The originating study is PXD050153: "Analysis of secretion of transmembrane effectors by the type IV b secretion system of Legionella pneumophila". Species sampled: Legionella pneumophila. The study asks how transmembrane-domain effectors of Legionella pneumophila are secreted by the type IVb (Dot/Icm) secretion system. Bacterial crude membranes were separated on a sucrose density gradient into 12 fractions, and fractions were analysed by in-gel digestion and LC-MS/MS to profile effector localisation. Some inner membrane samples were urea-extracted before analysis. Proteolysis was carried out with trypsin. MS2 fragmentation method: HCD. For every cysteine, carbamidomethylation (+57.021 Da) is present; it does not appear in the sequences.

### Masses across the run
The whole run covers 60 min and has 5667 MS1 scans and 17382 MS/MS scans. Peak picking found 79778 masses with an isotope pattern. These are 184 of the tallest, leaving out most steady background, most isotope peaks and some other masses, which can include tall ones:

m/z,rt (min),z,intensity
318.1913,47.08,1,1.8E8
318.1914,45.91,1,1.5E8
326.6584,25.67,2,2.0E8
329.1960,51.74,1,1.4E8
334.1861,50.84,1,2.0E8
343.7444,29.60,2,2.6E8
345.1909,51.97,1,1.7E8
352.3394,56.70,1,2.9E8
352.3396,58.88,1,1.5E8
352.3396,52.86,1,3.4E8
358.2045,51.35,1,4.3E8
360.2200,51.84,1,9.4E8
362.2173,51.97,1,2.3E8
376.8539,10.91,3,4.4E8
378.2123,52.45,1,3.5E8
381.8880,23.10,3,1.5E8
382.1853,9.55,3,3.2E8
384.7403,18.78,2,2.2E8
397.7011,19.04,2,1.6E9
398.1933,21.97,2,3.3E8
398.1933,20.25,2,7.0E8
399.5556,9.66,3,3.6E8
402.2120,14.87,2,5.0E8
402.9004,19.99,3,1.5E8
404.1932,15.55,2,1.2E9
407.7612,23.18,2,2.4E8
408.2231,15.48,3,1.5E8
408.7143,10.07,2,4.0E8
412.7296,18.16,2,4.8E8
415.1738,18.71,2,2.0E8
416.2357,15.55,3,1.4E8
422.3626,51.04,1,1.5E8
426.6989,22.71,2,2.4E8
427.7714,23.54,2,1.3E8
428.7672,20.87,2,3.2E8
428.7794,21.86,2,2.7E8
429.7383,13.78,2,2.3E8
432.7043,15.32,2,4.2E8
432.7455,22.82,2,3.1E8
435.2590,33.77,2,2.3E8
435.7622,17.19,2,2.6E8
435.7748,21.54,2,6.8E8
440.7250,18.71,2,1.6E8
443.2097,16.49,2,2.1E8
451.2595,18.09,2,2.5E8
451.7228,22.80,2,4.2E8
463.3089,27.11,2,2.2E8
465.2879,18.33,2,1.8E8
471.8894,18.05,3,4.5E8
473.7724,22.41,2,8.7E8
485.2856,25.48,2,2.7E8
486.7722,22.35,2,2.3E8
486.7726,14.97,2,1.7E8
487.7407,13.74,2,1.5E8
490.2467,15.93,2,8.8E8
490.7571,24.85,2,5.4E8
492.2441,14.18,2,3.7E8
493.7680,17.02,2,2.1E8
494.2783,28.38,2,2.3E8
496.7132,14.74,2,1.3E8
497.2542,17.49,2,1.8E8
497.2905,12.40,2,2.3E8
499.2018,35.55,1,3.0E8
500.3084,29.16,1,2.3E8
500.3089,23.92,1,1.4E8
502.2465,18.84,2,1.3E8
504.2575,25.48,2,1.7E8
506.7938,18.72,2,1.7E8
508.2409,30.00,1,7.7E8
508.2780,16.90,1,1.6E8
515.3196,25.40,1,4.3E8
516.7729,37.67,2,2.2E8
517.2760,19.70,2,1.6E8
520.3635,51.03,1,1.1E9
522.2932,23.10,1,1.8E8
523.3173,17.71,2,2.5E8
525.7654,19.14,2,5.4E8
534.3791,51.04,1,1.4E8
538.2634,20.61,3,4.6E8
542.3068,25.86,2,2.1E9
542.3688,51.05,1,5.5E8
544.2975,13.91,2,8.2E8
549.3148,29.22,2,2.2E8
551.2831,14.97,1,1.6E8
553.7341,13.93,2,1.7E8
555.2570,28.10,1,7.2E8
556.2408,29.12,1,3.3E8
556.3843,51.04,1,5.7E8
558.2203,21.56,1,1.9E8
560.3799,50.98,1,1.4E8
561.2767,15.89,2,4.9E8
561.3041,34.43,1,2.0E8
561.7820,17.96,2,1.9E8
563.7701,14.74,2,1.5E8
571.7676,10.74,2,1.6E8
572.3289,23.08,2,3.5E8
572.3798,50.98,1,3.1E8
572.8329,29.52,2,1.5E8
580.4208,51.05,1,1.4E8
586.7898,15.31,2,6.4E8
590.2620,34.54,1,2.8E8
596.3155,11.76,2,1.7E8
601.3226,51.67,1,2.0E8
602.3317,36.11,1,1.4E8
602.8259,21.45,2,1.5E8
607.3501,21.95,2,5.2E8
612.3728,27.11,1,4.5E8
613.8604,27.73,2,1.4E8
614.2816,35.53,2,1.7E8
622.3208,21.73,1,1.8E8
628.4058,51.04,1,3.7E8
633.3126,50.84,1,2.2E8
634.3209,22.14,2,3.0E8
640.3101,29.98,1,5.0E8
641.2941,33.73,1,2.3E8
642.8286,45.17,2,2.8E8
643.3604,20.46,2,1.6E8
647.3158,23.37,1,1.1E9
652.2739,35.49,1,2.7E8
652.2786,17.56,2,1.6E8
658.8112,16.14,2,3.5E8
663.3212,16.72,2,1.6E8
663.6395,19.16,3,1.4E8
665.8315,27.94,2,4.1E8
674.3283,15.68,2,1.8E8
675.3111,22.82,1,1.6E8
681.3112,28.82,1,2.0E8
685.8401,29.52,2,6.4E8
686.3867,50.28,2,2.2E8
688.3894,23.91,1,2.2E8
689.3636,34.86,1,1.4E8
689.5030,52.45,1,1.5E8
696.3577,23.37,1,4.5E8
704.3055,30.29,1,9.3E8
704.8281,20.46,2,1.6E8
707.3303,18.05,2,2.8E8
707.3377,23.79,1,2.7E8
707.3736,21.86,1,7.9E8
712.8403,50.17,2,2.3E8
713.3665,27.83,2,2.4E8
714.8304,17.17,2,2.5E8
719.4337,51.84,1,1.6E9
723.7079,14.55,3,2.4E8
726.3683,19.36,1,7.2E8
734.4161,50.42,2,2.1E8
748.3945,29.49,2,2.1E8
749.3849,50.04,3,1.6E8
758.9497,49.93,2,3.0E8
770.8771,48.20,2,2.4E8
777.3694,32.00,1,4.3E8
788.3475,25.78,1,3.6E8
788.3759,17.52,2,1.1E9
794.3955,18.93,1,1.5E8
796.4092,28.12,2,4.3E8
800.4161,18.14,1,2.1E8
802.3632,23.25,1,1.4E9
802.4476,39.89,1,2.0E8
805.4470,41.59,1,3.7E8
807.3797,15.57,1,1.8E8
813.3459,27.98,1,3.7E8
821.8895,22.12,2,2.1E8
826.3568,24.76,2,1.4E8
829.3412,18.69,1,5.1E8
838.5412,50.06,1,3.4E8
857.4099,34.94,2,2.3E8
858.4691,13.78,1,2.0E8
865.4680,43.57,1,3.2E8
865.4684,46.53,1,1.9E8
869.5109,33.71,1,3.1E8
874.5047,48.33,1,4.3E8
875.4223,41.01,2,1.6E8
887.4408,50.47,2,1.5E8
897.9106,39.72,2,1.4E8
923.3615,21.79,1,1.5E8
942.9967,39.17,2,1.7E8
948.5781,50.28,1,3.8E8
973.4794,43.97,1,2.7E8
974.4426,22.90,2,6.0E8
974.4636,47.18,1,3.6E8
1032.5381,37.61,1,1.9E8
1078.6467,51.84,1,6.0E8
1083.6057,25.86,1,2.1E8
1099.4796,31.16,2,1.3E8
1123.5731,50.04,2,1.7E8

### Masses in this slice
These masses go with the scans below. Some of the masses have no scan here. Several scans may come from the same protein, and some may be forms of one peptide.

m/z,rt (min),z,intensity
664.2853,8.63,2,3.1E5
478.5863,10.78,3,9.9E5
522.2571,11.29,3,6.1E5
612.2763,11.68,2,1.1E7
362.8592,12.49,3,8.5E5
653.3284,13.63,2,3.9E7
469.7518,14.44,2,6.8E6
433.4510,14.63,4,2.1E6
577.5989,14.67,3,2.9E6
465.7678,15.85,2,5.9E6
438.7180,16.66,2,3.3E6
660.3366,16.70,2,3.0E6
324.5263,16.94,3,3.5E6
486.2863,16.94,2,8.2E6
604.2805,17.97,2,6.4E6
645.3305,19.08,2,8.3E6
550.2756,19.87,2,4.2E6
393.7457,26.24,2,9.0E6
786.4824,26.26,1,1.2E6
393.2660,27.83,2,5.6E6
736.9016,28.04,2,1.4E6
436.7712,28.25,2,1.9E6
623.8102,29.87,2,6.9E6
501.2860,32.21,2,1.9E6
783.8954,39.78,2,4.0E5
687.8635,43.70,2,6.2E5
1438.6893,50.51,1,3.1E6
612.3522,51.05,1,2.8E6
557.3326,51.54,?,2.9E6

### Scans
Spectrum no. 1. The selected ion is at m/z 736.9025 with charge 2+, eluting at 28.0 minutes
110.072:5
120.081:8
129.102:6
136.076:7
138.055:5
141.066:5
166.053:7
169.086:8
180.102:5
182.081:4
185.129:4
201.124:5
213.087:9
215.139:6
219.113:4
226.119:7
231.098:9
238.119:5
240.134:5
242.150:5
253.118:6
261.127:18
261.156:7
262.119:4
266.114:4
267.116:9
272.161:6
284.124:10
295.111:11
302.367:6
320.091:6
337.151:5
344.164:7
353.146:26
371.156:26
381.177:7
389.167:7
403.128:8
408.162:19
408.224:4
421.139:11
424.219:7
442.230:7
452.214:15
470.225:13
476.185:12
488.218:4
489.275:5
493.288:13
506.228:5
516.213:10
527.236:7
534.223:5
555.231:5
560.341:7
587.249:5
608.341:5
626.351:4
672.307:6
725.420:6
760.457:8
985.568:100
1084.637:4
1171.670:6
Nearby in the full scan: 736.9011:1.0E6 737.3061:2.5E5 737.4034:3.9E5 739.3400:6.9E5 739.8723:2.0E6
Peak labels:
261.156 y_2 +NK
560.341 y_5 +SLV
760.457 y_7 +SL
985.568 y_9 +PQ
493.288 y_9^2+
1084.637 y_10 +V
1171.670 y_11 +S
231.098 b_2 +ET
389.167 b_4 +AS
129.102 y_1-18
213.087 b_2-18
284.124 b_3-18
371.156 b_4-18
470.225 b_5-18
626.351 int(PQSLSL)
Peptide: ETASVPQSLSLVNK (prob. 99%)

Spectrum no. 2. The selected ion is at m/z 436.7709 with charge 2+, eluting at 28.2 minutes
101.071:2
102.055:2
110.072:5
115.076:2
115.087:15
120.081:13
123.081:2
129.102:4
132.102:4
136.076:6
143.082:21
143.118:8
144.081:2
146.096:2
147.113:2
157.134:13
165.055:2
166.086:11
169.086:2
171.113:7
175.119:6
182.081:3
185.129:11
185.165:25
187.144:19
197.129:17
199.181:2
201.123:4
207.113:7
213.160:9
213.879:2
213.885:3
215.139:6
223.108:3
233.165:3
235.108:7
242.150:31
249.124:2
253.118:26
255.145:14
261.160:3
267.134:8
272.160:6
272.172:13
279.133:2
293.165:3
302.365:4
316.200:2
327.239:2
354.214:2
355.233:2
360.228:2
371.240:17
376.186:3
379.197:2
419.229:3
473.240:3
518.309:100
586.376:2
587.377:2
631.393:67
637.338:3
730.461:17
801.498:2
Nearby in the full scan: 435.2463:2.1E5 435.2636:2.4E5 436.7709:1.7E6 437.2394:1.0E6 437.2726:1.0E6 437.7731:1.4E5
Peak labels:
175.119 y_1 +R
272.172 y_2 +P
371.240 y_3 +V
518.309 y_4 +F
631.393 y_5 +I
316.200 y_5^2+
730.461 y_6 +V
801.498 y_7 +A
143.082 b_2 +AA
242.150 b_3 +V
355.233 b_4 +I
255.145 y_2-17
354.214 y_3-17
115.087 a_2
327.239 a_4
143.118 int(AV-28)
171.113 int(AV)
185.165 int(VI-28)
197.129 int(VP)
213.160 int(VI)
233.165 int(IF-28)
261.160 int(IF)
360.228 int(VIF)
120.081 immonium F
Peptide: AAVIFVPR (prob. 99%)

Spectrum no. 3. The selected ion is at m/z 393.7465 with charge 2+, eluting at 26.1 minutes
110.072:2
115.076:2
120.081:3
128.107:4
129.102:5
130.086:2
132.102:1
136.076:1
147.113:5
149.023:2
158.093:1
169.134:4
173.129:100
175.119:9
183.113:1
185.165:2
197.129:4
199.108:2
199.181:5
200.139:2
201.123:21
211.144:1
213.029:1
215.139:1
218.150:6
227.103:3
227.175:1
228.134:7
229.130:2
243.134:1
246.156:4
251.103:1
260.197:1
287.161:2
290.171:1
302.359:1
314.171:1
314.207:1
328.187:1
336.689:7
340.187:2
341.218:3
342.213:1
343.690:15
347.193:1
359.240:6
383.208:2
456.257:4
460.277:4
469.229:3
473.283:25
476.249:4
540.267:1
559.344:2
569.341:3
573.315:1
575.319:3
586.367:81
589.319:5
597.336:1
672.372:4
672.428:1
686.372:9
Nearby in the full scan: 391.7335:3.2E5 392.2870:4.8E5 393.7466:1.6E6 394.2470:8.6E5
Peak labels:
175.119 y_1 +R
246.156 y_2 +A
359.240 y_3 +L
473.283 y_4 +N
586.367 y_5 +L
201.123 b_2 +SI
314.207 b_3 +L
158.093 y_1-17
229.130 y_2-17
342.213 y_3-17
456.257 y_4-17
569.341 y_5-17
183.113 b_2-18
173.129 a_2
199.181 int(IL-28)
200.139 int(LN-28)
227.175 int(IL)
228.134 int(LN)
341.218 int(ILN)
Peptide: SILNLAR (prob. 99%)

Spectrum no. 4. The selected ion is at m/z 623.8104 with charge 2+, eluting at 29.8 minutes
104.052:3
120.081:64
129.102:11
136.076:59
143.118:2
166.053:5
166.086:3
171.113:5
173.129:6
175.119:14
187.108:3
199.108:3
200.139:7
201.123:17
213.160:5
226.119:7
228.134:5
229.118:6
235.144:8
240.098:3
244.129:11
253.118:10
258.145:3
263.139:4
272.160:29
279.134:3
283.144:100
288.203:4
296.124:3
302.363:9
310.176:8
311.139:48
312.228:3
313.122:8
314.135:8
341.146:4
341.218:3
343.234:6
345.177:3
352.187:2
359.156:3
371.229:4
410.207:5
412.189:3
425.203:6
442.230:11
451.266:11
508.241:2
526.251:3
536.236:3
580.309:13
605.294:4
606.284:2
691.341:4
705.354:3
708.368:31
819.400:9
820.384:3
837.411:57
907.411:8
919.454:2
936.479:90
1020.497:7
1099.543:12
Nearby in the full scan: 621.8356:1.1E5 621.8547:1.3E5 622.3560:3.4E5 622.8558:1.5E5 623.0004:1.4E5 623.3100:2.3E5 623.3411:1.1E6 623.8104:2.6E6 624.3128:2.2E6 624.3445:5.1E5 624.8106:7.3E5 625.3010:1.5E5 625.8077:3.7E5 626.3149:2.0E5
Peak labels:
175.119 y_1 +R
288.203 y_2 +L
451.266 y_3 +Y
580.309 y_4 +E
708.368 y_5 +Q
837.411 y_6 +E
936.479 y_7 +V
1099.543 y_8 +Y
311.139 b_2 +FY
410.207 b_3 +V
691.341 y_5-17
819.400 y_6-18
820.384 y_6-17
919.454 y_7-17
283.144 a_2
201.123 int(VE-28)
229.118 int(VE)
235.144 int(YV-28)
263.139 int(YV)
120.081 immonium F
136.076 immonium Y
Peptide: FYVEQEYLR (prob. 99%)

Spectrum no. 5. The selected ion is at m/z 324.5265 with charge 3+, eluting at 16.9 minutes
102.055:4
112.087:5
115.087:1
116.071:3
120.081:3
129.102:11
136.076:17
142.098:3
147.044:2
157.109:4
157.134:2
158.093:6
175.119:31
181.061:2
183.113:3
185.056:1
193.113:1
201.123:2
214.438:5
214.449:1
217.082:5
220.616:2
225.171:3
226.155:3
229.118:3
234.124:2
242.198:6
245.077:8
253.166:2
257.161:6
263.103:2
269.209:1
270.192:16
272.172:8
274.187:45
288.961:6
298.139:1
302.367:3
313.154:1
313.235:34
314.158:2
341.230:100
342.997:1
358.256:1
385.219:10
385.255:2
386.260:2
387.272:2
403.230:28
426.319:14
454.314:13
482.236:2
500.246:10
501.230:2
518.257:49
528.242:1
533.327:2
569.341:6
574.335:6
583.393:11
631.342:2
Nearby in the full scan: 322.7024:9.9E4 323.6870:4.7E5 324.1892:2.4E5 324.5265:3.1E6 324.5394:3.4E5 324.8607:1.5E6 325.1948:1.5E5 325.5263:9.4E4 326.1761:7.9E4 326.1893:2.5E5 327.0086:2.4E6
Peak labels:
175.119 y_1 +R
274.187 y_2 +V
403.230 y_3 +E
518.257 y_4 +D
631.342 y_5 +I
270.192 b_2 +RL
341.230 b_3 +A
454.314 b_4 +I
569.341 b_5 +D
157.109 y_1-18
158.093 y_1-17
257.161 y_2-17
385.219 y_3-18
193.113 y_3-18^2+
500.246 y_4-18
501.230 y_4-17
253.166 b_2-17
242.198 a_2
313.235 a_3
426.319 a_4
201.123 int(ID-28)
217.082 int(DE-28)
229.118 int(ID)
245.077 int(DE)
102.055 immonium E
112.087 immonium R-17
Peptide: RLAIDEVR (prob. 99%)

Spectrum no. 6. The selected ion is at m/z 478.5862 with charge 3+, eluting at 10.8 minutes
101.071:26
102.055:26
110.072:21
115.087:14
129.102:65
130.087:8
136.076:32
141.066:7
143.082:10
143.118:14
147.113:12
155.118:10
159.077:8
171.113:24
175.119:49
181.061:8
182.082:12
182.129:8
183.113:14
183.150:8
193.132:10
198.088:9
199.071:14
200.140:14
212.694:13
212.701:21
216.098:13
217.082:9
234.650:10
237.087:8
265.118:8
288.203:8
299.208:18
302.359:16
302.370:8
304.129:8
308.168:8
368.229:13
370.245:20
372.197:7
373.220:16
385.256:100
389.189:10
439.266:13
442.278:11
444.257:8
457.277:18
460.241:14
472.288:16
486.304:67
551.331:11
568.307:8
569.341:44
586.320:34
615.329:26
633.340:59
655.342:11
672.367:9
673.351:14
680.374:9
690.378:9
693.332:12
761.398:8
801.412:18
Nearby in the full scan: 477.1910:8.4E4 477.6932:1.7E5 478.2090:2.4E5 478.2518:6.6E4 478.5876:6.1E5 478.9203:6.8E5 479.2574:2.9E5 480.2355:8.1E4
Peak labels:
175.119 y_1 +R
288.203 y_2 +L
385.256 y_3 +P
193.132 y_3^2+
486.304 y_4 +T
633.340 y_5 +M[+15.9949]
761.398 y_6 +Q
200.140 b_2 +KA
299.208 b_3 +V
370.245 b_4 +A
457.277 b_5 +S
586.320 b_6 +E
673.351 b_7 +S
801.412 b_8 +Q
368.229 y_3-17
234.650 y_4-18^2+
569.341 y_5-64
615.329 y_5-18
308.168 y_5-18^2+
372.197 y_6-18^2+
182.129 b_2-18
183.113 b_2-17
439.266 b_5-18
568.307 b_6-18
655.342 b_7-18
141.066 int(AS-18)
143.118 int(AV-28)
159.077 int(AS)
171.113 int(AV)
198.088 int(SQ-18)
199.071 int(SE-18)
216.098 int(SQ)
217.082 int(SE)
101.071 immonium Q
102.055 immonium E
Peptide: KAVASESQM[+15.9949]TPLR (prob. 99%)

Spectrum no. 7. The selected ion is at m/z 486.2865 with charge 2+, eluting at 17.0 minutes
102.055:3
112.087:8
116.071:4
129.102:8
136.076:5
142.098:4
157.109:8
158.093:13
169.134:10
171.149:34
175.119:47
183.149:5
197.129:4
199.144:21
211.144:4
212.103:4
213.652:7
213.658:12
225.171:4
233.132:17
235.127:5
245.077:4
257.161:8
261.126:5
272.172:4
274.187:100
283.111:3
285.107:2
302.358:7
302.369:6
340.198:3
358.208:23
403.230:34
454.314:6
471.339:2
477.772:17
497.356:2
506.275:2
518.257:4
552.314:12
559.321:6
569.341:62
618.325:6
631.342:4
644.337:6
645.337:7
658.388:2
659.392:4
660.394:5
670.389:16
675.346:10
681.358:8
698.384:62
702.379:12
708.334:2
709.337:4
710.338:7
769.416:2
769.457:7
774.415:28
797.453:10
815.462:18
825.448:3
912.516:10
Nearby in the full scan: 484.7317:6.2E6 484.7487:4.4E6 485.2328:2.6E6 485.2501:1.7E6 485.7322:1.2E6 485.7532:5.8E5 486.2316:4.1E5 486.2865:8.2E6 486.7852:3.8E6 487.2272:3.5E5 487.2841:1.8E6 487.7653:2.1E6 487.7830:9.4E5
The same neutral mass as scan 5, at another charge and at about the same time. Shared peaks include scan 5's b_4, b_5, y_1, y_2, y_3, y_4 and y_5.
Peak labels:
175.119 y_1 +R
274.187 y_2 +V
403.230 y_3 +E
518.257 y_4 +D
631.342 y_5 +I
702.379 y_6 +A
815.462 y_7 +L
454.314 b_4
569.341 b_5 +D
698.384 b_6 +E
797.453 b_7 +V
157.109 y_1-18
158.093 y_1-17
257.161 y_2-17
552.314 b_5-17
681.358 b_6-17
670.389 a_6
769.457 a_7
477.772 precursor-17^2+
245.077 int(DE)
102.055 immonium E
112.087 immonium R-17
Peptide: RLAIDEVR (prob. 99%)

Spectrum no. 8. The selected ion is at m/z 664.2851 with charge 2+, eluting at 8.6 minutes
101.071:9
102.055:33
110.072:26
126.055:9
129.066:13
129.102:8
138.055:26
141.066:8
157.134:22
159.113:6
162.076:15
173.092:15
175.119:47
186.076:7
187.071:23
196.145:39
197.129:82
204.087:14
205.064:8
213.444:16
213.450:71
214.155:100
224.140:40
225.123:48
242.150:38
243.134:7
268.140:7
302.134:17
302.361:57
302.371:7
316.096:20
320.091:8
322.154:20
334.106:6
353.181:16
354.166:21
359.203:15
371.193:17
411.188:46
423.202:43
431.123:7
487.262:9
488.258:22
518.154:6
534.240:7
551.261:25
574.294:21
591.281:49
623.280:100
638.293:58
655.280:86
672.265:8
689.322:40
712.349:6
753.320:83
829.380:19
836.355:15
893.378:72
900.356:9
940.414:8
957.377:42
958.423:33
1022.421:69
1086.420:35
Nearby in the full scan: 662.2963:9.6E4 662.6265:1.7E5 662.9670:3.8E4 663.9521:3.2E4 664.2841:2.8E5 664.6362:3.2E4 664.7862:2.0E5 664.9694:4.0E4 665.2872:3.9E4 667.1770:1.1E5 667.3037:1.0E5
Peak labels:
175.119 y_1 +R
322.154 y_2 +M[+15.9949]
423.202 y_3 +T
551.261 y_4 +Q
638.293 y_5 +S
753.320 y_6 +D
900.356 y_7 +M[+15.9949]
957.377 y_8 +G
1086.420 y_9 +E
242.150 b_2 +QL
371.193 b_3 +E
359.203 y_3-64
487.262 y_4-64
574.294 y_5-64
689.322 y_6-64
836.355 y_7-64
893.378 y_8-64
1022.421 y_9-64
224.140 b_2-18
225.123 b_2-17
353.181 b_3-18
354.166 b_3-17
411.188 b_4-17
672.265 b_6-18
101.071 a_1
214.155 a_2
655.280 precursor-18^2+
187.071 int(EG)
205.064 int(GM[+15.9949])
243.134 int(LE)
316.096 int(EGM[+15.9949]-18)
320.091 int(GM[+15.9949]D)
334.106 int(EGM[+15.9949])
102.055 immonium E
Peptide: QLEGM[+15.9949]DSQTM[+15.9949]R (prob. 99%)

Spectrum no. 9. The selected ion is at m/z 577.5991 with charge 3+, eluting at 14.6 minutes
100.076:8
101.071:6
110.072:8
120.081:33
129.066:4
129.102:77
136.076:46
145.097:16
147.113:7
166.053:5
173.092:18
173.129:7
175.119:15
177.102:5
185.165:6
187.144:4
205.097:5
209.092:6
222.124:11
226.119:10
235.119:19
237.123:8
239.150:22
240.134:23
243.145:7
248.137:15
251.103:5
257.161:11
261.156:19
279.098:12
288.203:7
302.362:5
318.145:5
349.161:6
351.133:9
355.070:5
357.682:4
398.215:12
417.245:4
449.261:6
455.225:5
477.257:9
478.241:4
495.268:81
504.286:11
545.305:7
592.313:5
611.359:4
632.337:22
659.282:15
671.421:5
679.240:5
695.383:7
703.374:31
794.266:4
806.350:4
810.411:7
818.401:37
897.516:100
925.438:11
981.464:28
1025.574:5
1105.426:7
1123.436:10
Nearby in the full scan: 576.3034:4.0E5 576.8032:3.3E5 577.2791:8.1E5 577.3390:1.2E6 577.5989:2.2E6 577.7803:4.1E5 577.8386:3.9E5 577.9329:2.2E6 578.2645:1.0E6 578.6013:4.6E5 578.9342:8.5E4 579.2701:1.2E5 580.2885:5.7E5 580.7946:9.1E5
Peak labels:
147.113 y_1 +K
261.156 y_2 +N
398.215 y_3 +H
495.268 y_4 +P
248.137 y_4^2+
695.383 y_6 +SI
810.411 y_7 +D
925.438 y_8 +D
243.145 b_2 +KN
455.225 b_4 +PD
659.282 b_6 +M[+15.9949]G
806.350 b_7 +F
1123.436 b_10 +DDS
129.102 y_1-18
477.257 y_4-18
478.241 y_4-17
226.119 b_2-17
1105.426 b_10-18
349.161 int(PHN)
679.240 int(PDM[+15.9949]GFD)
110.072 immonium H
120.081 immonium F
Peptide: KNPDM[+15.9949]GFDDSIPHNK (prob. 99%)

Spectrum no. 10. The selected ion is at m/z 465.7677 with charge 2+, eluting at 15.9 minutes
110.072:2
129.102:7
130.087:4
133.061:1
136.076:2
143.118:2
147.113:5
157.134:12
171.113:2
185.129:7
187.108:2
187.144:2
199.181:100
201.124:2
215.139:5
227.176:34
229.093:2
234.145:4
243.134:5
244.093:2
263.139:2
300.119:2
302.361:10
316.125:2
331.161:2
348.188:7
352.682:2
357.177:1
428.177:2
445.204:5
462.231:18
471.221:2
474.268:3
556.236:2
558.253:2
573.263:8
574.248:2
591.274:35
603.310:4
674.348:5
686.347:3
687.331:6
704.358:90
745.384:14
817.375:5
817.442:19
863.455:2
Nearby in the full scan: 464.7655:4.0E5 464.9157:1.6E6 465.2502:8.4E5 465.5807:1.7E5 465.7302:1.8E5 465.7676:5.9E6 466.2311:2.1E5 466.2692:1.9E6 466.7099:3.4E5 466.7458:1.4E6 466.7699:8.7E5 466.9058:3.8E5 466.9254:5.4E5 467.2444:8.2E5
Peak labels:
147.113 y_1 +K
234.145 y_2 +S
348.188 y_3 +N
462.231 y_4 +N
591.274 y_5 +E
704.358 y_6 +I
352.682 y_6^2+
817.442 y_7 +L
227.176 b_2 +LL
129.102 y_1-18
130.087 y_1-17
331.161 y_3-17
445.204 y_4-17
573.263 y_5-18
574.248 y_5-17
686.347 y_6-18
687.331 y_6-17
199.181 a_2
215.139 int(IE-28)
229.093 int(NN)
243.134 int(IE)
244.093 int(EN)
316.125 int(NNS)
357.177 int(IEN)
471.221 int(IENN)
Peptide: LLIENNSK (prob. 99%)

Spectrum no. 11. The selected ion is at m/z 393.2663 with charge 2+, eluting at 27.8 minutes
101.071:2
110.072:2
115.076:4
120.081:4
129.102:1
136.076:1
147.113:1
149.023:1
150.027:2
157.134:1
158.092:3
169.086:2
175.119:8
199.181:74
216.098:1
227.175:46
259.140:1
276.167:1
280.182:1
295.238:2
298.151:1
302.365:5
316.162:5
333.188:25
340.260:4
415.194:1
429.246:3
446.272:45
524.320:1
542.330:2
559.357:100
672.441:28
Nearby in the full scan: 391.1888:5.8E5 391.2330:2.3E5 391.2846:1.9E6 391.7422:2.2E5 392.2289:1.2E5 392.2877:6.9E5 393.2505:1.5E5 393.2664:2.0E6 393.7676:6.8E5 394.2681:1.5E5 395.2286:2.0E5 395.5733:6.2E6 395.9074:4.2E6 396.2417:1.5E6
Peak labels:
175.119 y_1 +R
276.167 y_2 +T
333.188 y_3 +G
446.272 y_4 +L
559.357 y_5 +I
280.182 y_5^2+
672.441 y_6 +L
227.175 b_2 +IL
340.260 b_3 +I
158.092 y_1-17
259.140 y_2-17
316.162 y_3-17
429.246 y_4-17
542.330 y_5-17
199.181 a_2
Peptide: ILILGTR (prob. 99%)

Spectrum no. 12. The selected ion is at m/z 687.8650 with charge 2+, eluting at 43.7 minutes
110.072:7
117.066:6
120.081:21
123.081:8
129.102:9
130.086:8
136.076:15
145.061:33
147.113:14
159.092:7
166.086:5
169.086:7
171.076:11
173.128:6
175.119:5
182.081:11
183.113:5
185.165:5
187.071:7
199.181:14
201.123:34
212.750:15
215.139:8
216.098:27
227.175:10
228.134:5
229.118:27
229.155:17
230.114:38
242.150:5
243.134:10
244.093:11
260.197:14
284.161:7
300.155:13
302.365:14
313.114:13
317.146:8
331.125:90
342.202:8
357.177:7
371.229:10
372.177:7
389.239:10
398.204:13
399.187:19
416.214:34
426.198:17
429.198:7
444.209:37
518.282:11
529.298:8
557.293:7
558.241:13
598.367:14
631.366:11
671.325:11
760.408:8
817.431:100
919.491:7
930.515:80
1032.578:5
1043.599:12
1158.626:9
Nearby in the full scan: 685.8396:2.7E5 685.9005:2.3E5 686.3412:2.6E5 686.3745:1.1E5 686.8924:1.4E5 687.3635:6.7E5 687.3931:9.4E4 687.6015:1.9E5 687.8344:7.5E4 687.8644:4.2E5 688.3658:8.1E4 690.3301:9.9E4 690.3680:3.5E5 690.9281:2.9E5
Peak labels:
147.113 y_1 +K
260.197 y_2 +I
389.239 y_3 +E
518.282 y_4 +E
631.366 y_5 +I
760.408 y_6 +E
817.431 y_7 +G
930.515 y_8 +L
1043.599 y_9 +I
1158.626 y_10 +D
145.061 b_2 +SG
216.098 b_3 +A
331.125 b_4 +D
444.209 b_5 +I
557.293 b_6 +L
129.102 y_1-18
130.086 y_1-17
371.229 y_3-18
313.114 b_4-18
426.198 b_5-18
117.066 a_2
416.214 a_5
529.298 a_6
187.071 int(AD)
199.181 int(IL-28)
201.123 int(DI-28)
215.139 int(EI-28)
227.175 int(IL)
229.118 int(DI)
243.134 int(EI)
244.093 int(GAD)
300.155 int(ADI)
342.202 int(DIL)
357.177 int(GADI)
372.177 int(EIE)
429.198 int(GEIE)
Peptide: SGADILGEIEEIK isolated at M+1 (prob. 99%)

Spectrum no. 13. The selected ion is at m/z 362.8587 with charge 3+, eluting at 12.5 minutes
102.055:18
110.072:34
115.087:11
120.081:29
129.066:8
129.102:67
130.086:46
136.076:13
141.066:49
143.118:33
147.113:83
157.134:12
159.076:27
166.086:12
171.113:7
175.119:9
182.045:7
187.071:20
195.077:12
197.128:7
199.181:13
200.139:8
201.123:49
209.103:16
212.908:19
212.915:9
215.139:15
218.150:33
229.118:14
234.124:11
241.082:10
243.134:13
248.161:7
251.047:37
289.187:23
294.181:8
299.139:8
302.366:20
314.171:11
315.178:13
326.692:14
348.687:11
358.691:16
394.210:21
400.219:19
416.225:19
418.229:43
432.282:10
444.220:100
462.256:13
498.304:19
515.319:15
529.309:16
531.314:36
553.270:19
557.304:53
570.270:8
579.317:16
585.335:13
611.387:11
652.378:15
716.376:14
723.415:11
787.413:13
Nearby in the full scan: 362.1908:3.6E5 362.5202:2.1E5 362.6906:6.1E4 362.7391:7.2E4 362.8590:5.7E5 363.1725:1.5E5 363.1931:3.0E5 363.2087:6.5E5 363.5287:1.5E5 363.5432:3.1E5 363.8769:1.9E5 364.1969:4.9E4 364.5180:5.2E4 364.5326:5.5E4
Peak labels:
147.113 y_1 +K
218.150 y_2 +A
432.282 y_4 +TL
579.317 y_5 +M[+15.9949]
716.376 y_6 +H
358.691 y_6^2+
787.413 y_7 +A
394.210 y_7^2+
187.071 b_2 +AD
129.102 y_1-18
130.086 y_1-17
200.139 y_2-18
201.123 y_2-17
515.319 y_5-64
652.378 y_6-64
326.692 y_6-64^2+
723.415 y_7-64
159.076 a_2
110.072 immonium H
Peptide: ADIAHM[+15.9949]TLAK (prob. 99%)

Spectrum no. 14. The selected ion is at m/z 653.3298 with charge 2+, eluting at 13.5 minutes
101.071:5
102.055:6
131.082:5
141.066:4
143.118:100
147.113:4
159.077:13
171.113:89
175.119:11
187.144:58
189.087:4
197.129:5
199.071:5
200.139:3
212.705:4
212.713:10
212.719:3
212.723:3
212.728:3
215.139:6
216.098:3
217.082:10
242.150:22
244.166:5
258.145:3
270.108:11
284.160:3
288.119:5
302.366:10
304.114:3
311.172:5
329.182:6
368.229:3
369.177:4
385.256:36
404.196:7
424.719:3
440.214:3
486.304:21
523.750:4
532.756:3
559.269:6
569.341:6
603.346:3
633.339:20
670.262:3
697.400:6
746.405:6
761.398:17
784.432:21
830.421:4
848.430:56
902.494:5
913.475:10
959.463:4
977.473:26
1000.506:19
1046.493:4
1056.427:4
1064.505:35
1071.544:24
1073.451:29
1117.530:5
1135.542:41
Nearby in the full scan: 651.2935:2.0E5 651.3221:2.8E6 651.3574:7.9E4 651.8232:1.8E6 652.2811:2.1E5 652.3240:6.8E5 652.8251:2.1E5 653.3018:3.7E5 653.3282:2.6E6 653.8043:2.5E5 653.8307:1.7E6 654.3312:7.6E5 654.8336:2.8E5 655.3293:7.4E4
Compared with scan 6, the neutral mass is about 128.09 Da lighter. Shared peaks include scan 6's y_1, y_3, y_4, y_5 and y_6. Shifted by that mass: scan 6's b_3 to 171.113 (b_2 here), b_4 to 242.150 (b_3 here), b_5 to 329.182 (b_4 here).
Peak labels:
175.119 y_1 +R
385.256 y_3 +PL
486.304 y_4 +T
633.339 y_5 +M[+15.9949]
761.398 y_6 +Q
848.430 y_7 +S
424.719 y_7^2+
977.473 y_8 +E
1064.505 y_9 +S
532.756 y_9^2+
1135.542 y_10 +A
171.113 b_2 +AV
242.150 b_3 +A
329.182 b_4 +S
368.229 y_3-17
569.341 y_5-64
697.400 y_6-64
784.432 y_7-64
830.421 y_7-18
913.475 y_8-64
959.463 y_8-18
1000.506 y_9-64
1046.493 y_9-18
523.750 y_9-18^2+
1071.544 y_10-64
1117.530 y_10-18
559.269 y_10-18^2+
311.172 b_4-18
440.214 b_5-18
143.118 a_2
131.082 int(AS-28)
141.066 int(AS-18)
159.077 int(AS)
189.087 int(SE-28)
199.071 int(SE-18)
216.098 int(SQ)
217.082 int(SE)
258.145 int(VAS)
270.108 int(ASE-18)
288.119 int(ASE)
304.114 int(SES)
101.071 immonium Q
102.055 immonium E
Peptide: AVASESQM[+15.9949]TPLR (prob. 99%)

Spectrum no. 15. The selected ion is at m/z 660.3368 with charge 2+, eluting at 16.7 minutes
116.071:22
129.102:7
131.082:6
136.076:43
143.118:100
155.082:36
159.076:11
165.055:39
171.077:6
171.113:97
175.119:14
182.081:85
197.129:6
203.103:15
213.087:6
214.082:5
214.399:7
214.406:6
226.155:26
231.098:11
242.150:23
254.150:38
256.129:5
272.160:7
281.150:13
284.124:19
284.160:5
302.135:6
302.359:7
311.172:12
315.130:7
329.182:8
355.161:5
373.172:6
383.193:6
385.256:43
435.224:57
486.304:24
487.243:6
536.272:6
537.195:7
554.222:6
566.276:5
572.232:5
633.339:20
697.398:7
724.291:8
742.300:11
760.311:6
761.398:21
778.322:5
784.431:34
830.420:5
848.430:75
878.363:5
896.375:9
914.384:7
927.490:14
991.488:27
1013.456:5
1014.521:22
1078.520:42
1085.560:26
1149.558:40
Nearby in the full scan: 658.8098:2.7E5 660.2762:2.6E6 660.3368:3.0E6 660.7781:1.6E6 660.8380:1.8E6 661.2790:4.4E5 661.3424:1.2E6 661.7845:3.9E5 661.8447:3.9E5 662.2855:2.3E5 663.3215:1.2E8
Compared with scan 14, the neutral mass is about 14.01 Da heavier. The peaks in common include scan 14's b_3, b_4, y_1, y_3, y_4, y_5, y_6 and y_7. Shifted by that mass: that scan's y_8 to 991.488, y_9 to 1078.520, y_10 to 1149.558.
Peak labels:
175.119 y_1 +R
385.256 y_3 +PL
486.304 y_4 +T
633.339 y_5 +M[+15.9949]
761.398 y_6 +Q
848.430 y_7 +S
991.488 y_8 +E[+14.0157]
1078.520 y_9 +S
1149.558 y_10 +A
171.113 b_2 +AV
242.150 b_3 +A
329.182 b_4 +S
697.398 y_6-64
784.431 y_7-64
830.420 y_7-18
927.490 y_8-64
487.243 y_8-18^2+
1014.521 y_9-64
1085.560 y_10-64
566.276 y_10-18^2+
311.172 b_4-18
143.118 a_2
131.082 int(AS-28)
159.076 int(AS)
203.103 int(SE[+14.0157]-28)
213.087 int(SE[+14.0157]-18)
231.098 int(SE[+14.0157])
284.124 int(ASE[+14.0157]-18)
302.135 int(ASE[+14.0157])
Peptide: AVASE[+14.0157]SQM[+15.9949]TPLR (prob. 90%)

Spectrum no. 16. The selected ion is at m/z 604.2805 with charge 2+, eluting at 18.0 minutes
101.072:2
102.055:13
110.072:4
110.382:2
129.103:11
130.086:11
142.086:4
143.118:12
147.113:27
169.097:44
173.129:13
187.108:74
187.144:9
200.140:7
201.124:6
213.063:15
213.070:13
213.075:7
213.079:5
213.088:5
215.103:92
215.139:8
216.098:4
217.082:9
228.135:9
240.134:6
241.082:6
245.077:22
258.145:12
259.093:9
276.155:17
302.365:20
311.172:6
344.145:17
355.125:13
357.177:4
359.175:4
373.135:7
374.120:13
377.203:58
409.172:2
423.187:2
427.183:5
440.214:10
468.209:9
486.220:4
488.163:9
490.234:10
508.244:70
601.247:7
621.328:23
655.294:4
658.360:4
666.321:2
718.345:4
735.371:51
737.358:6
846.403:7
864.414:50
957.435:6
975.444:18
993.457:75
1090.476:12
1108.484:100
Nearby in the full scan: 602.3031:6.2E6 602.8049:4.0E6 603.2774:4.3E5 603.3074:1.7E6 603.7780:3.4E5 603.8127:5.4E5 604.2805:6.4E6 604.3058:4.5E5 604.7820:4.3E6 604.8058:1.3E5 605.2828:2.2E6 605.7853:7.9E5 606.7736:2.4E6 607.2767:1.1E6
Peak labels:
147.113 y_1 +K
276.155 y_2 +E
377.203 y_3 +T
508.244 y_4 +M
621.328 y_5 +I
735.371 y_6 +N
864.414 y_7 +E
993.457 y_8 +E
1108.484 y_9 +D
215.103 b_2 +VD
344.145 b_3 +E
129.103 y_1-18
130.086 y_1-17
258.145 y_2-18
490.234 y_4-18
718.345 y_6-17
846.403 y_7-18
975.444 y_8-18
1090.476 y_9-18
187.108 a_2
200.140 int(NI-28)
217.082 int(DE-28)
228.135 int(NI)
241.082 int(EE-18)
245.077 int(DE)
259.093 int(EE)
355.125 int(EEN-18)
357.177 int(ENI)
359.175 int(NIM)
373.135 int(EEN)
374.120 int(DEE)
486.220 int(EENI)
488.163 int(DEEN)
102.055 immonium E
Peptide: VDEENIMTEK (prob. 99%)

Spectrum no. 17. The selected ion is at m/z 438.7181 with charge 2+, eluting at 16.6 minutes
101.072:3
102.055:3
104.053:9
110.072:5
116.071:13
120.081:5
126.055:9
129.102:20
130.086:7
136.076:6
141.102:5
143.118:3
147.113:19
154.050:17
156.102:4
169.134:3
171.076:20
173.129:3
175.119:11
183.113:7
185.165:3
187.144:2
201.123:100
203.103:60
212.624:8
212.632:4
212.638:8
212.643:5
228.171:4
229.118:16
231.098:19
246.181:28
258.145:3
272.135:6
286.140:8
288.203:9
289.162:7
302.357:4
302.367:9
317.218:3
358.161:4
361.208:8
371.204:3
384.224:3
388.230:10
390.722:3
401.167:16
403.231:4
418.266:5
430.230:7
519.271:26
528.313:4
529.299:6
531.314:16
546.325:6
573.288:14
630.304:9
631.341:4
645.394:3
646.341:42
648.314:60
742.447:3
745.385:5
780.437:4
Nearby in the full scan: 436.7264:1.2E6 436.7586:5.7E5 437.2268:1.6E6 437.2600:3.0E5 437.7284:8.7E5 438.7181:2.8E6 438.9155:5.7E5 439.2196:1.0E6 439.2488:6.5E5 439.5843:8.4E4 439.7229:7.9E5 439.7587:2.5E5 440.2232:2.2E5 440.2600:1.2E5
Peak labels:
175.119 y_1 +R
289.162 y_2 +N
388.230 y_3 +V
519.271 y_4 +M
648.314 y_5 +E
229.118 b_2 +DI
358.161 b_3 +E
272.135 y_2-17
371.204 y_3-17
630.304 y_5-18
201.123 a_2
102.055 immonium E
104.053 immonium M
Peptide: DIEMVNR (prob. 98%)

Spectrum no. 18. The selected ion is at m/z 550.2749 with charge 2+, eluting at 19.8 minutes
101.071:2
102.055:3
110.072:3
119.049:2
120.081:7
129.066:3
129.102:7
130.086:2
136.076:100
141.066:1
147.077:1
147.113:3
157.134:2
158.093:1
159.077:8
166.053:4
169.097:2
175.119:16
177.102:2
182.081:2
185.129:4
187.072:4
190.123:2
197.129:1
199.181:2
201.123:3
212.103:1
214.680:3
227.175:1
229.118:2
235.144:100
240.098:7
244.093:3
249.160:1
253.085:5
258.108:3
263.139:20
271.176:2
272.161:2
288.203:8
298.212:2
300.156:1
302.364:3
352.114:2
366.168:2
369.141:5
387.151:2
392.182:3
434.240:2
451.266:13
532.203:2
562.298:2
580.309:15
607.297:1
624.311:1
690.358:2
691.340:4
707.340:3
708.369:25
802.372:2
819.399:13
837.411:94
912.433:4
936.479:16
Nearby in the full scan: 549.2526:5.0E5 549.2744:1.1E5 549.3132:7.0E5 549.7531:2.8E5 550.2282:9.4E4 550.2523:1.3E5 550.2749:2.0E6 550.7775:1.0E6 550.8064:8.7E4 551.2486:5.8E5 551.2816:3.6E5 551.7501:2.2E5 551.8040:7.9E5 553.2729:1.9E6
Compared with scan 4, the neutral mass is about 147.07 Da lighter. The peaks in common include scan 4's y_1, y_2, y_3, y_4, y_5, y_6 and y_7. Shifted by that mass: scan 4's b_3 to 263.139 (b_2 here).
Peak labels:
175.119 y_1 +R
288.203 y_2 +L
451.266 y_3 +Y
580.309 y_4 +E
708.369 y_5 +Q
837.411 y_6 +E
936.479 y_7 +V
263.139 b_2 +YV
392.182 b_3 +E
158.093 y_1-17
271.176 y_2-17
434.240 y_3-17
562.298 y_4-18
690.358 y_5-18
691.340 y_5-17
819.399 y_6-18
235.144 a_2
201.123 int(VE-28)
229.118 int(VE)
240.098 int(EQ-18)
258.108 int(EQ)
369.141 int(EQE-18)
387.151 int(EQE)
101.071 immonium Q
102.055 immonium E
136.076 immonium Y
Peptide: YVEQEYLR (prob. 99%)

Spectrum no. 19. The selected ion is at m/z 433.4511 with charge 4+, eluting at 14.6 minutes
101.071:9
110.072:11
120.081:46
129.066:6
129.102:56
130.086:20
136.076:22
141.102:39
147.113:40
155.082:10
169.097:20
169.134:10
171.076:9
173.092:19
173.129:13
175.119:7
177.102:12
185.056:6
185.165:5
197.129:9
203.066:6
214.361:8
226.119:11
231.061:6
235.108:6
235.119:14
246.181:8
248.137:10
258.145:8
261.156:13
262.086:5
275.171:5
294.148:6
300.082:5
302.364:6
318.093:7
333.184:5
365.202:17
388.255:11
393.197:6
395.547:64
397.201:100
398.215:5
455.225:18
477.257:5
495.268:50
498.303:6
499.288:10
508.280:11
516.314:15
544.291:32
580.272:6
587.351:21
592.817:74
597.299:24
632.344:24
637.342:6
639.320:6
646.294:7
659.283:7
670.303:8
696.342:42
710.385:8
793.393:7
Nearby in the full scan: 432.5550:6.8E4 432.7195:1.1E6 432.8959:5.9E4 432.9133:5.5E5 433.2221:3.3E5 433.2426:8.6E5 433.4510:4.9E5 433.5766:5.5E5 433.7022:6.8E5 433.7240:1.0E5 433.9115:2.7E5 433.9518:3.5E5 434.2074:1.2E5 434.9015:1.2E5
The same neutral mass as scan 9, in a different charge state and at about the same time. Recurring here: that scan's b_4, b_6, y_1, y_2, y_3, y_4 and y_4^2+.
Peak labels:
147.113 y_1 +K
261.156 y_2 +N
398.215 y_3 +H
495.268 y_4 +P
248.137 y_4^2+
455.225 b_4
659.283 b_6 +M[+15.9949]G
129.102 y_1-18
130.086 y_1-17
477.257 y_4-18
226.119 b_2-17
300.082 int(DDS-18)
318.093 int(DDS)
110.072 immonium H
120.081 immonium F
Peptide: KNPDM[+15.9949]GFDDSIPHNK (prob. 90%)

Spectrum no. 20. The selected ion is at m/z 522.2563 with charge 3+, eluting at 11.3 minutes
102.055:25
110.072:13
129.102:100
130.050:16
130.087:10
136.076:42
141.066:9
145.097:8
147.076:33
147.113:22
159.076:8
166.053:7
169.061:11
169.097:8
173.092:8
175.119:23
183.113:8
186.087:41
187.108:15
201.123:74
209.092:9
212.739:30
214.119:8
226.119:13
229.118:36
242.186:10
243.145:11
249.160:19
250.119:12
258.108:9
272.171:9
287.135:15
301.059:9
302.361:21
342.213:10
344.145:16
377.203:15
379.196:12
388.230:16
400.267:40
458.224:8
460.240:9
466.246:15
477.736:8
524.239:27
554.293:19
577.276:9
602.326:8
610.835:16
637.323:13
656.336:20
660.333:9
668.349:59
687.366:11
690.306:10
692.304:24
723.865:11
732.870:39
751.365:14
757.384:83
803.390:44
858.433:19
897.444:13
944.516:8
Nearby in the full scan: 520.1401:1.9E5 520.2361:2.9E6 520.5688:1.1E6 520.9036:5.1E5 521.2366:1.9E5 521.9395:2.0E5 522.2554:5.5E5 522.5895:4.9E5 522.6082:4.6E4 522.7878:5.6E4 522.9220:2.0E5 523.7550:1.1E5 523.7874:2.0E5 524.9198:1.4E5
Peak labels:
147.113 y_1 +K
377.203 y_3 +TE
524.239 y_4 +M[+15.9949]
637.323 y_5 +I
751.365 y_6 +N
214.119 b_2 +VN
342.213 b_3 +K
129.102 y_1-18
130.087 y_1-17
460.240 y_4-64
687.366 y_6-64
102.055 immonium E
Peptide: VNKVDEENIM[+15.9949]TEK (prob. 90%)

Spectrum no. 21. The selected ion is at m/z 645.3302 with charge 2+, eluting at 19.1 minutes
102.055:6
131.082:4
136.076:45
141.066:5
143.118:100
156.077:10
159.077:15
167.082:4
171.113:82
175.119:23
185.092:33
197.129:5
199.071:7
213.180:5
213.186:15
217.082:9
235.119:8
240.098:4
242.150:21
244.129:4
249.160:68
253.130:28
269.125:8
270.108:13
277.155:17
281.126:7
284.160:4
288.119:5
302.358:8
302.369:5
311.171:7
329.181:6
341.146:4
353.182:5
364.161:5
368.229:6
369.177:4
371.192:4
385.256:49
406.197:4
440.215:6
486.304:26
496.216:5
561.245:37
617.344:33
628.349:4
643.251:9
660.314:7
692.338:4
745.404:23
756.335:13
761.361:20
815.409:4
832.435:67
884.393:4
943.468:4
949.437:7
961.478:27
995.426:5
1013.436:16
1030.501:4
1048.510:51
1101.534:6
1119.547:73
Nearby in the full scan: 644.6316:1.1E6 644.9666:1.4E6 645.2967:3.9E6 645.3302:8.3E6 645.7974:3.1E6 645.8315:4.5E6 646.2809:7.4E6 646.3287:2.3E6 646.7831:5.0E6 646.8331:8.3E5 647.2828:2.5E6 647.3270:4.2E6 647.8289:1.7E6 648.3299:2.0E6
Compared with scan 14, this peptide measures about 16.00 Da lighter. Recurring here: scan 14's b_2, b_3, b_4, y_1, y_3 and y_4. Moved by the same mass: that scan's y_5 to 617.344, y_6 to 745.404, y_7 to 832.435, y_8 to 961.478, y_9 to 1048.510.
Peak labels:
175.119 y_1 +R
385.256 y_3 +PL
486.304 y_4 +T
617.344 y_5 +M
745.404 y_6 +Q
832.435 y_7 +S
961.478 y_8 +E
1048.510 y_9 +S
1119.547 y_10 +A
171.113 b_2 +AV
242.150 b_3 +A
329.181 b_4 +S
368.229 y_3-17
815.409 y_7-17
943.468 y_8-18
1030.501 y_9-18
1101.534 y_10-18
311.171 b_4-18
440.215 b_5-18
143.118 a_2
131.082 int(AS-28)
141.066 int(AS-18)
159.077 int(AS)
199.071 int(SE-18)
217.082 int(SE)
270.108 int(ASE-18)
288.119 int(ASE)
102.055 immonium E
Peptide: AVASESQMTPLR (prob. 99%)

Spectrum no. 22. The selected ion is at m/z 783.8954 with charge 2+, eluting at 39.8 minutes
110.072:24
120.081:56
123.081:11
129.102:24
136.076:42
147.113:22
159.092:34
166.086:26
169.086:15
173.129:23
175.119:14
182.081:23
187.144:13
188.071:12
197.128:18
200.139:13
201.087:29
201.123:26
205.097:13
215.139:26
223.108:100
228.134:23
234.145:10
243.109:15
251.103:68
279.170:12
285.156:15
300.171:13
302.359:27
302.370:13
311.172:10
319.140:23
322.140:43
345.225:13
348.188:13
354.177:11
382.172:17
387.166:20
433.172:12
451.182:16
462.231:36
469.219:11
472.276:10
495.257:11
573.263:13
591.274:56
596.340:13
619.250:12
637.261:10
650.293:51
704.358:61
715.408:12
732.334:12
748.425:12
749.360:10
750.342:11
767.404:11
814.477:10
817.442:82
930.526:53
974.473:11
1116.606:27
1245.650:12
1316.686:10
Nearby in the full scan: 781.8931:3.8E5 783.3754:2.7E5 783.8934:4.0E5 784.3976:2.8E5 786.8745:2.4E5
Compared with scan 10, this peptide measures about 636.26 Da heavier. Shared peaks include scan 10's y_1, y_2, y_3, y_4, y_5, y_6 and y_7.
Peak labels:
147.113 y_1 +K
234.145 y_2 +S
348.188 y_3 +N
462.231 y_4 +N
591.274 y_5 +E
704.358 y_6 +I
817.442 y_7 +L
930.526 y_8 +L
1116.606 y_9 +W
1245.650 y_10 +E
1316.686 y_11 +A
251.103 b_2 +SY
322.140 b_3 +A
451.182 b_4 +E
637.261 b_5 +W
750.342 b_6 +L
129.102 y_1-18
573.263 y_5-18
433.172 b_4-18
619.250 b_5-18
732.334 b_6-18
223.108 a_2
201.087 int(AE)
300.171 int(WL)
387.166 int(AEW)
136.076 immonium Y
159.092 immonium W
Peptide: SYAEWLLIENNSK (prob. 99%)

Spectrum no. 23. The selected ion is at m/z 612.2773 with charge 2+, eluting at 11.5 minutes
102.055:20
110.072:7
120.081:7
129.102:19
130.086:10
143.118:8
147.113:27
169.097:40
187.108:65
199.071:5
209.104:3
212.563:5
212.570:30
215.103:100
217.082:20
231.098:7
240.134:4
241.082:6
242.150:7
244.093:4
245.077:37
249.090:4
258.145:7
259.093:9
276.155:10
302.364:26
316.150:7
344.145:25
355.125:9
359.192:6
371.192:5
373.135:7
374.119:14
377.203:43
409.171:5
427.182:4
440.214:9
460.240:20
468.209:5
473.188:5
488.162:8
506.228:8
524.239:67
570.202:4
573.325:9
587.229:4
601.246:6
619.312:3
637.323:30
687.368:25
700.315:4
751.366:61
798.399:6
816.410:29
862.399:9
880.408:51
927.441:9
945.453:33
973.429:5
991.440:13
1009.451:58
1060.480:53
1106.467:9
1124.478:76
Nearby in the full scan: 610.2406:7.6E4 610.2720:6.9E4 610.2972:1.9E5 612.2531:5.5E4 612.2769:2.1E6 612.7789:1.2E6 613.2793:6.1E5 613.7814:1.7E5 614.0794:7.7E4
Relative to scan 16, this peptide measures about 15.99 Da heavier. Shared peaks include that scan's b_2, b_3, y_1, y_2 and y_3. Moved by the same mass: scan 16's y_4 to 524.239, y_5 to 637.323, y_6 to 751.366, y_7 to 880.408, y_8 to 1009.451.
Peak labels:
147.113 y_1 +K
276.155 y_2 +E
377.203 y_3 +T
524.239 y_4 +M[+15.9949]
637.323 y_5 +I
751.366 y_6 +N
880.408 y_7 +E
1009.451 y_8 +E
1124.478 y_9 +D
215.103 b_2 +VD
344.145 b_3 +E
473.188 b_4 +E
587.229 b_5 +N
700.315 b_6 +I
129.102 y_1-18
130.086 y_1-17
258.145 y_2-18
359.192 y_3-18
460.240 y_4-64
506.228 y_4-18
573.325 y_5-64
619.312 y_5-18
687.368 y_6-64
816.410 y_7-64
862.399 y_7-18
945.453 y_8-64
991.440 y_8-18
1060.480 y_9-64
1106.467 y_9-18
570.202 b_5-17
187.108 a_2
316.150 a_3
217.082 int(DE-28)
231.098 int(TE)
241.082 int(EE-18)
244.093 int(EN)
245.077 int(DE)
249.090 int(M[+15.9949]T)
259.093 int(EE)
355.125 int(EEN-18)
373.135 int(EEN)
374.119 int(DEE)
488.162 int(DEEN)
102.055 immonium E
Peptide: VDEENIM[+15.9949]TEK (prob. 99%)

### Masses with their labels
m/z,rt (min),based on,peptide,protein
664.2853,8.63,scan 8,QLEGM[+15.9949]DSQTM[+15.9949]R,alaS
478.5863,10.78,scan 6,KAVASESQM[+15.9949]TPLR,Ancillary SecYEG translocon subunit (A0A378K431)
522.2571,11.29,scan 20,VNKVDEENIM[+15.9949]TEK,Lpg1803 family Dot/Icm T4SS effector (A0A133X5K9)
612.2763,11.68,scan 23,VDEENIM[+15.9949]TEK,Lpg1803 family Dot/Icm T4SS effector (A0A133X5K9)
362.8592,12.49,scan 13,ADIAHM[+15.9949]TLAK,Ancillary SecYEG translocon subunit (A0A378K431)
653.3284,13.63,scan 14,AVASESQM[+15.9949]TPLR,Ancillary SecYEG translocon subunit (A0A378K431)
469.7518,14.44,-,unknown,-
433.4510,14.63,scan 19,KNPDM[+15.9949]GFDDSIPHNK,Lpg1803 family Dot/Icm T4SS effector (A0A133X5K9)
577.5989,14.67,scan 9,KNPDM[+15.9949]GFDDSIPHNK,Lpg1803 family Dot/Icm T4SS effector (A0A133X5K9)
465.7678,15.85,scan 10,LLIENNSK,Lpg1803 family Dot/Icm T4SS effector (A0A133X5K9)
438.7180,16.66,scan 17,DIEMVNR,Patatin (A0AAN5R5J2)
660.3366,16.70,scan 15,AVASE[+14.0157]SQM[+15.9949]TPLR,Ancillary SecYEG translocon subunit (A0A378K431)
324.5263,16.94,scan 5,RLAIDEVR,Ancillary SecYEG translocon subunit (A0A378K431)
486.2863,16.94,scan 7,RLAIDEVR,Ancillary SecYEG translocon subunit (A0A378K431)
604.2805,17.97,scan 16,VDEENIMTEK,Lpg1803 family Dot/Icm T4SS effector (A0A133X5K9)
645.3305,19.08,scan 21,AVASESQMTPLR,Ancillary SecYEG translocon subunit (A0A378K431)
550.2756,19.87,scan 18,YVEQEYLR,Lpg1803 family Dot/Icm T4SS effector (A0A133X5K9)
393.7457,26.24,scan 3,SILNLAR,Lpg1803 family Dot/Icm T4SS effector (A0A133X5K9)
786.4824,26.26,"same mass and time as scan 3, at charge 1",SILNLAR,Lpg1803 family Dot/Icm T4SS effector (A0A133X5K9)
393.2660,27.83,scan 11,ILILGTR,Patatin (A0AAN5R5J2)
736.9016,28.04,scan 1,ETASVPQSLSLVNK,Lpg1803 family Dot/Icm T4SS effector (A0A133X5K9)
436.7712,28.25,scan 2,AAVIFVPR,Lpg1803 family Dot/Icm T4SS effector (A0A133X5K9)
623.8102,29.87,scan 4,FYVEQEYLR,Lpg1803 family Dot/Icm T4SS effector (A0A133X5K9)
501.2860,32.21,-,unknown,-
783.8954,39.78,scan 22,SYAEWLLIENNSK,Lpg1803 family Dot/Icm T4SS effector (A0A133X5K9)
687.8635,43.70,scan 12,SGADILGEIEEIK isolated at M+1,alaS
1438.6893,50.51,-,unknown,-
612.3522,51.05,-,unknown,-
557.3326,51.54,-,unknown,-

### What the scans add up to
- Scans 1, 2, 3, 4, 9, 10, 16, 18, 19, 20, 22 and 23: 10 peptides of Lpg1803 family Dot/Icm T4SS effector (JBJ86_07930, A0A133X5K9). These scans cover residues 82-103, 149-155, 159-173, 243-266 and 294-301 of its 311 residues.
- Scans 5, 6, 7, 13, 14, 15 and 21: 4 peptides of Ancillary SecYEG translocon subunit (NCTC12000_01670, A0A378K431). These scans cover residues 89-98, 114-126 and 184-191 of its 224 residues.
- Scans 8 and 12: 2 peptides of Alanine--tRNA ligase (alaS, Q5ZUJ9). These scans cover residues 746-758 and 766-776 of its 860 residues.
- Scans 11 and 17: 2 peptides of Patatin (I8Y58_002016, A0AAN5R5J2). These scans cover residues 224-230 and 267-273 of its 370 residues.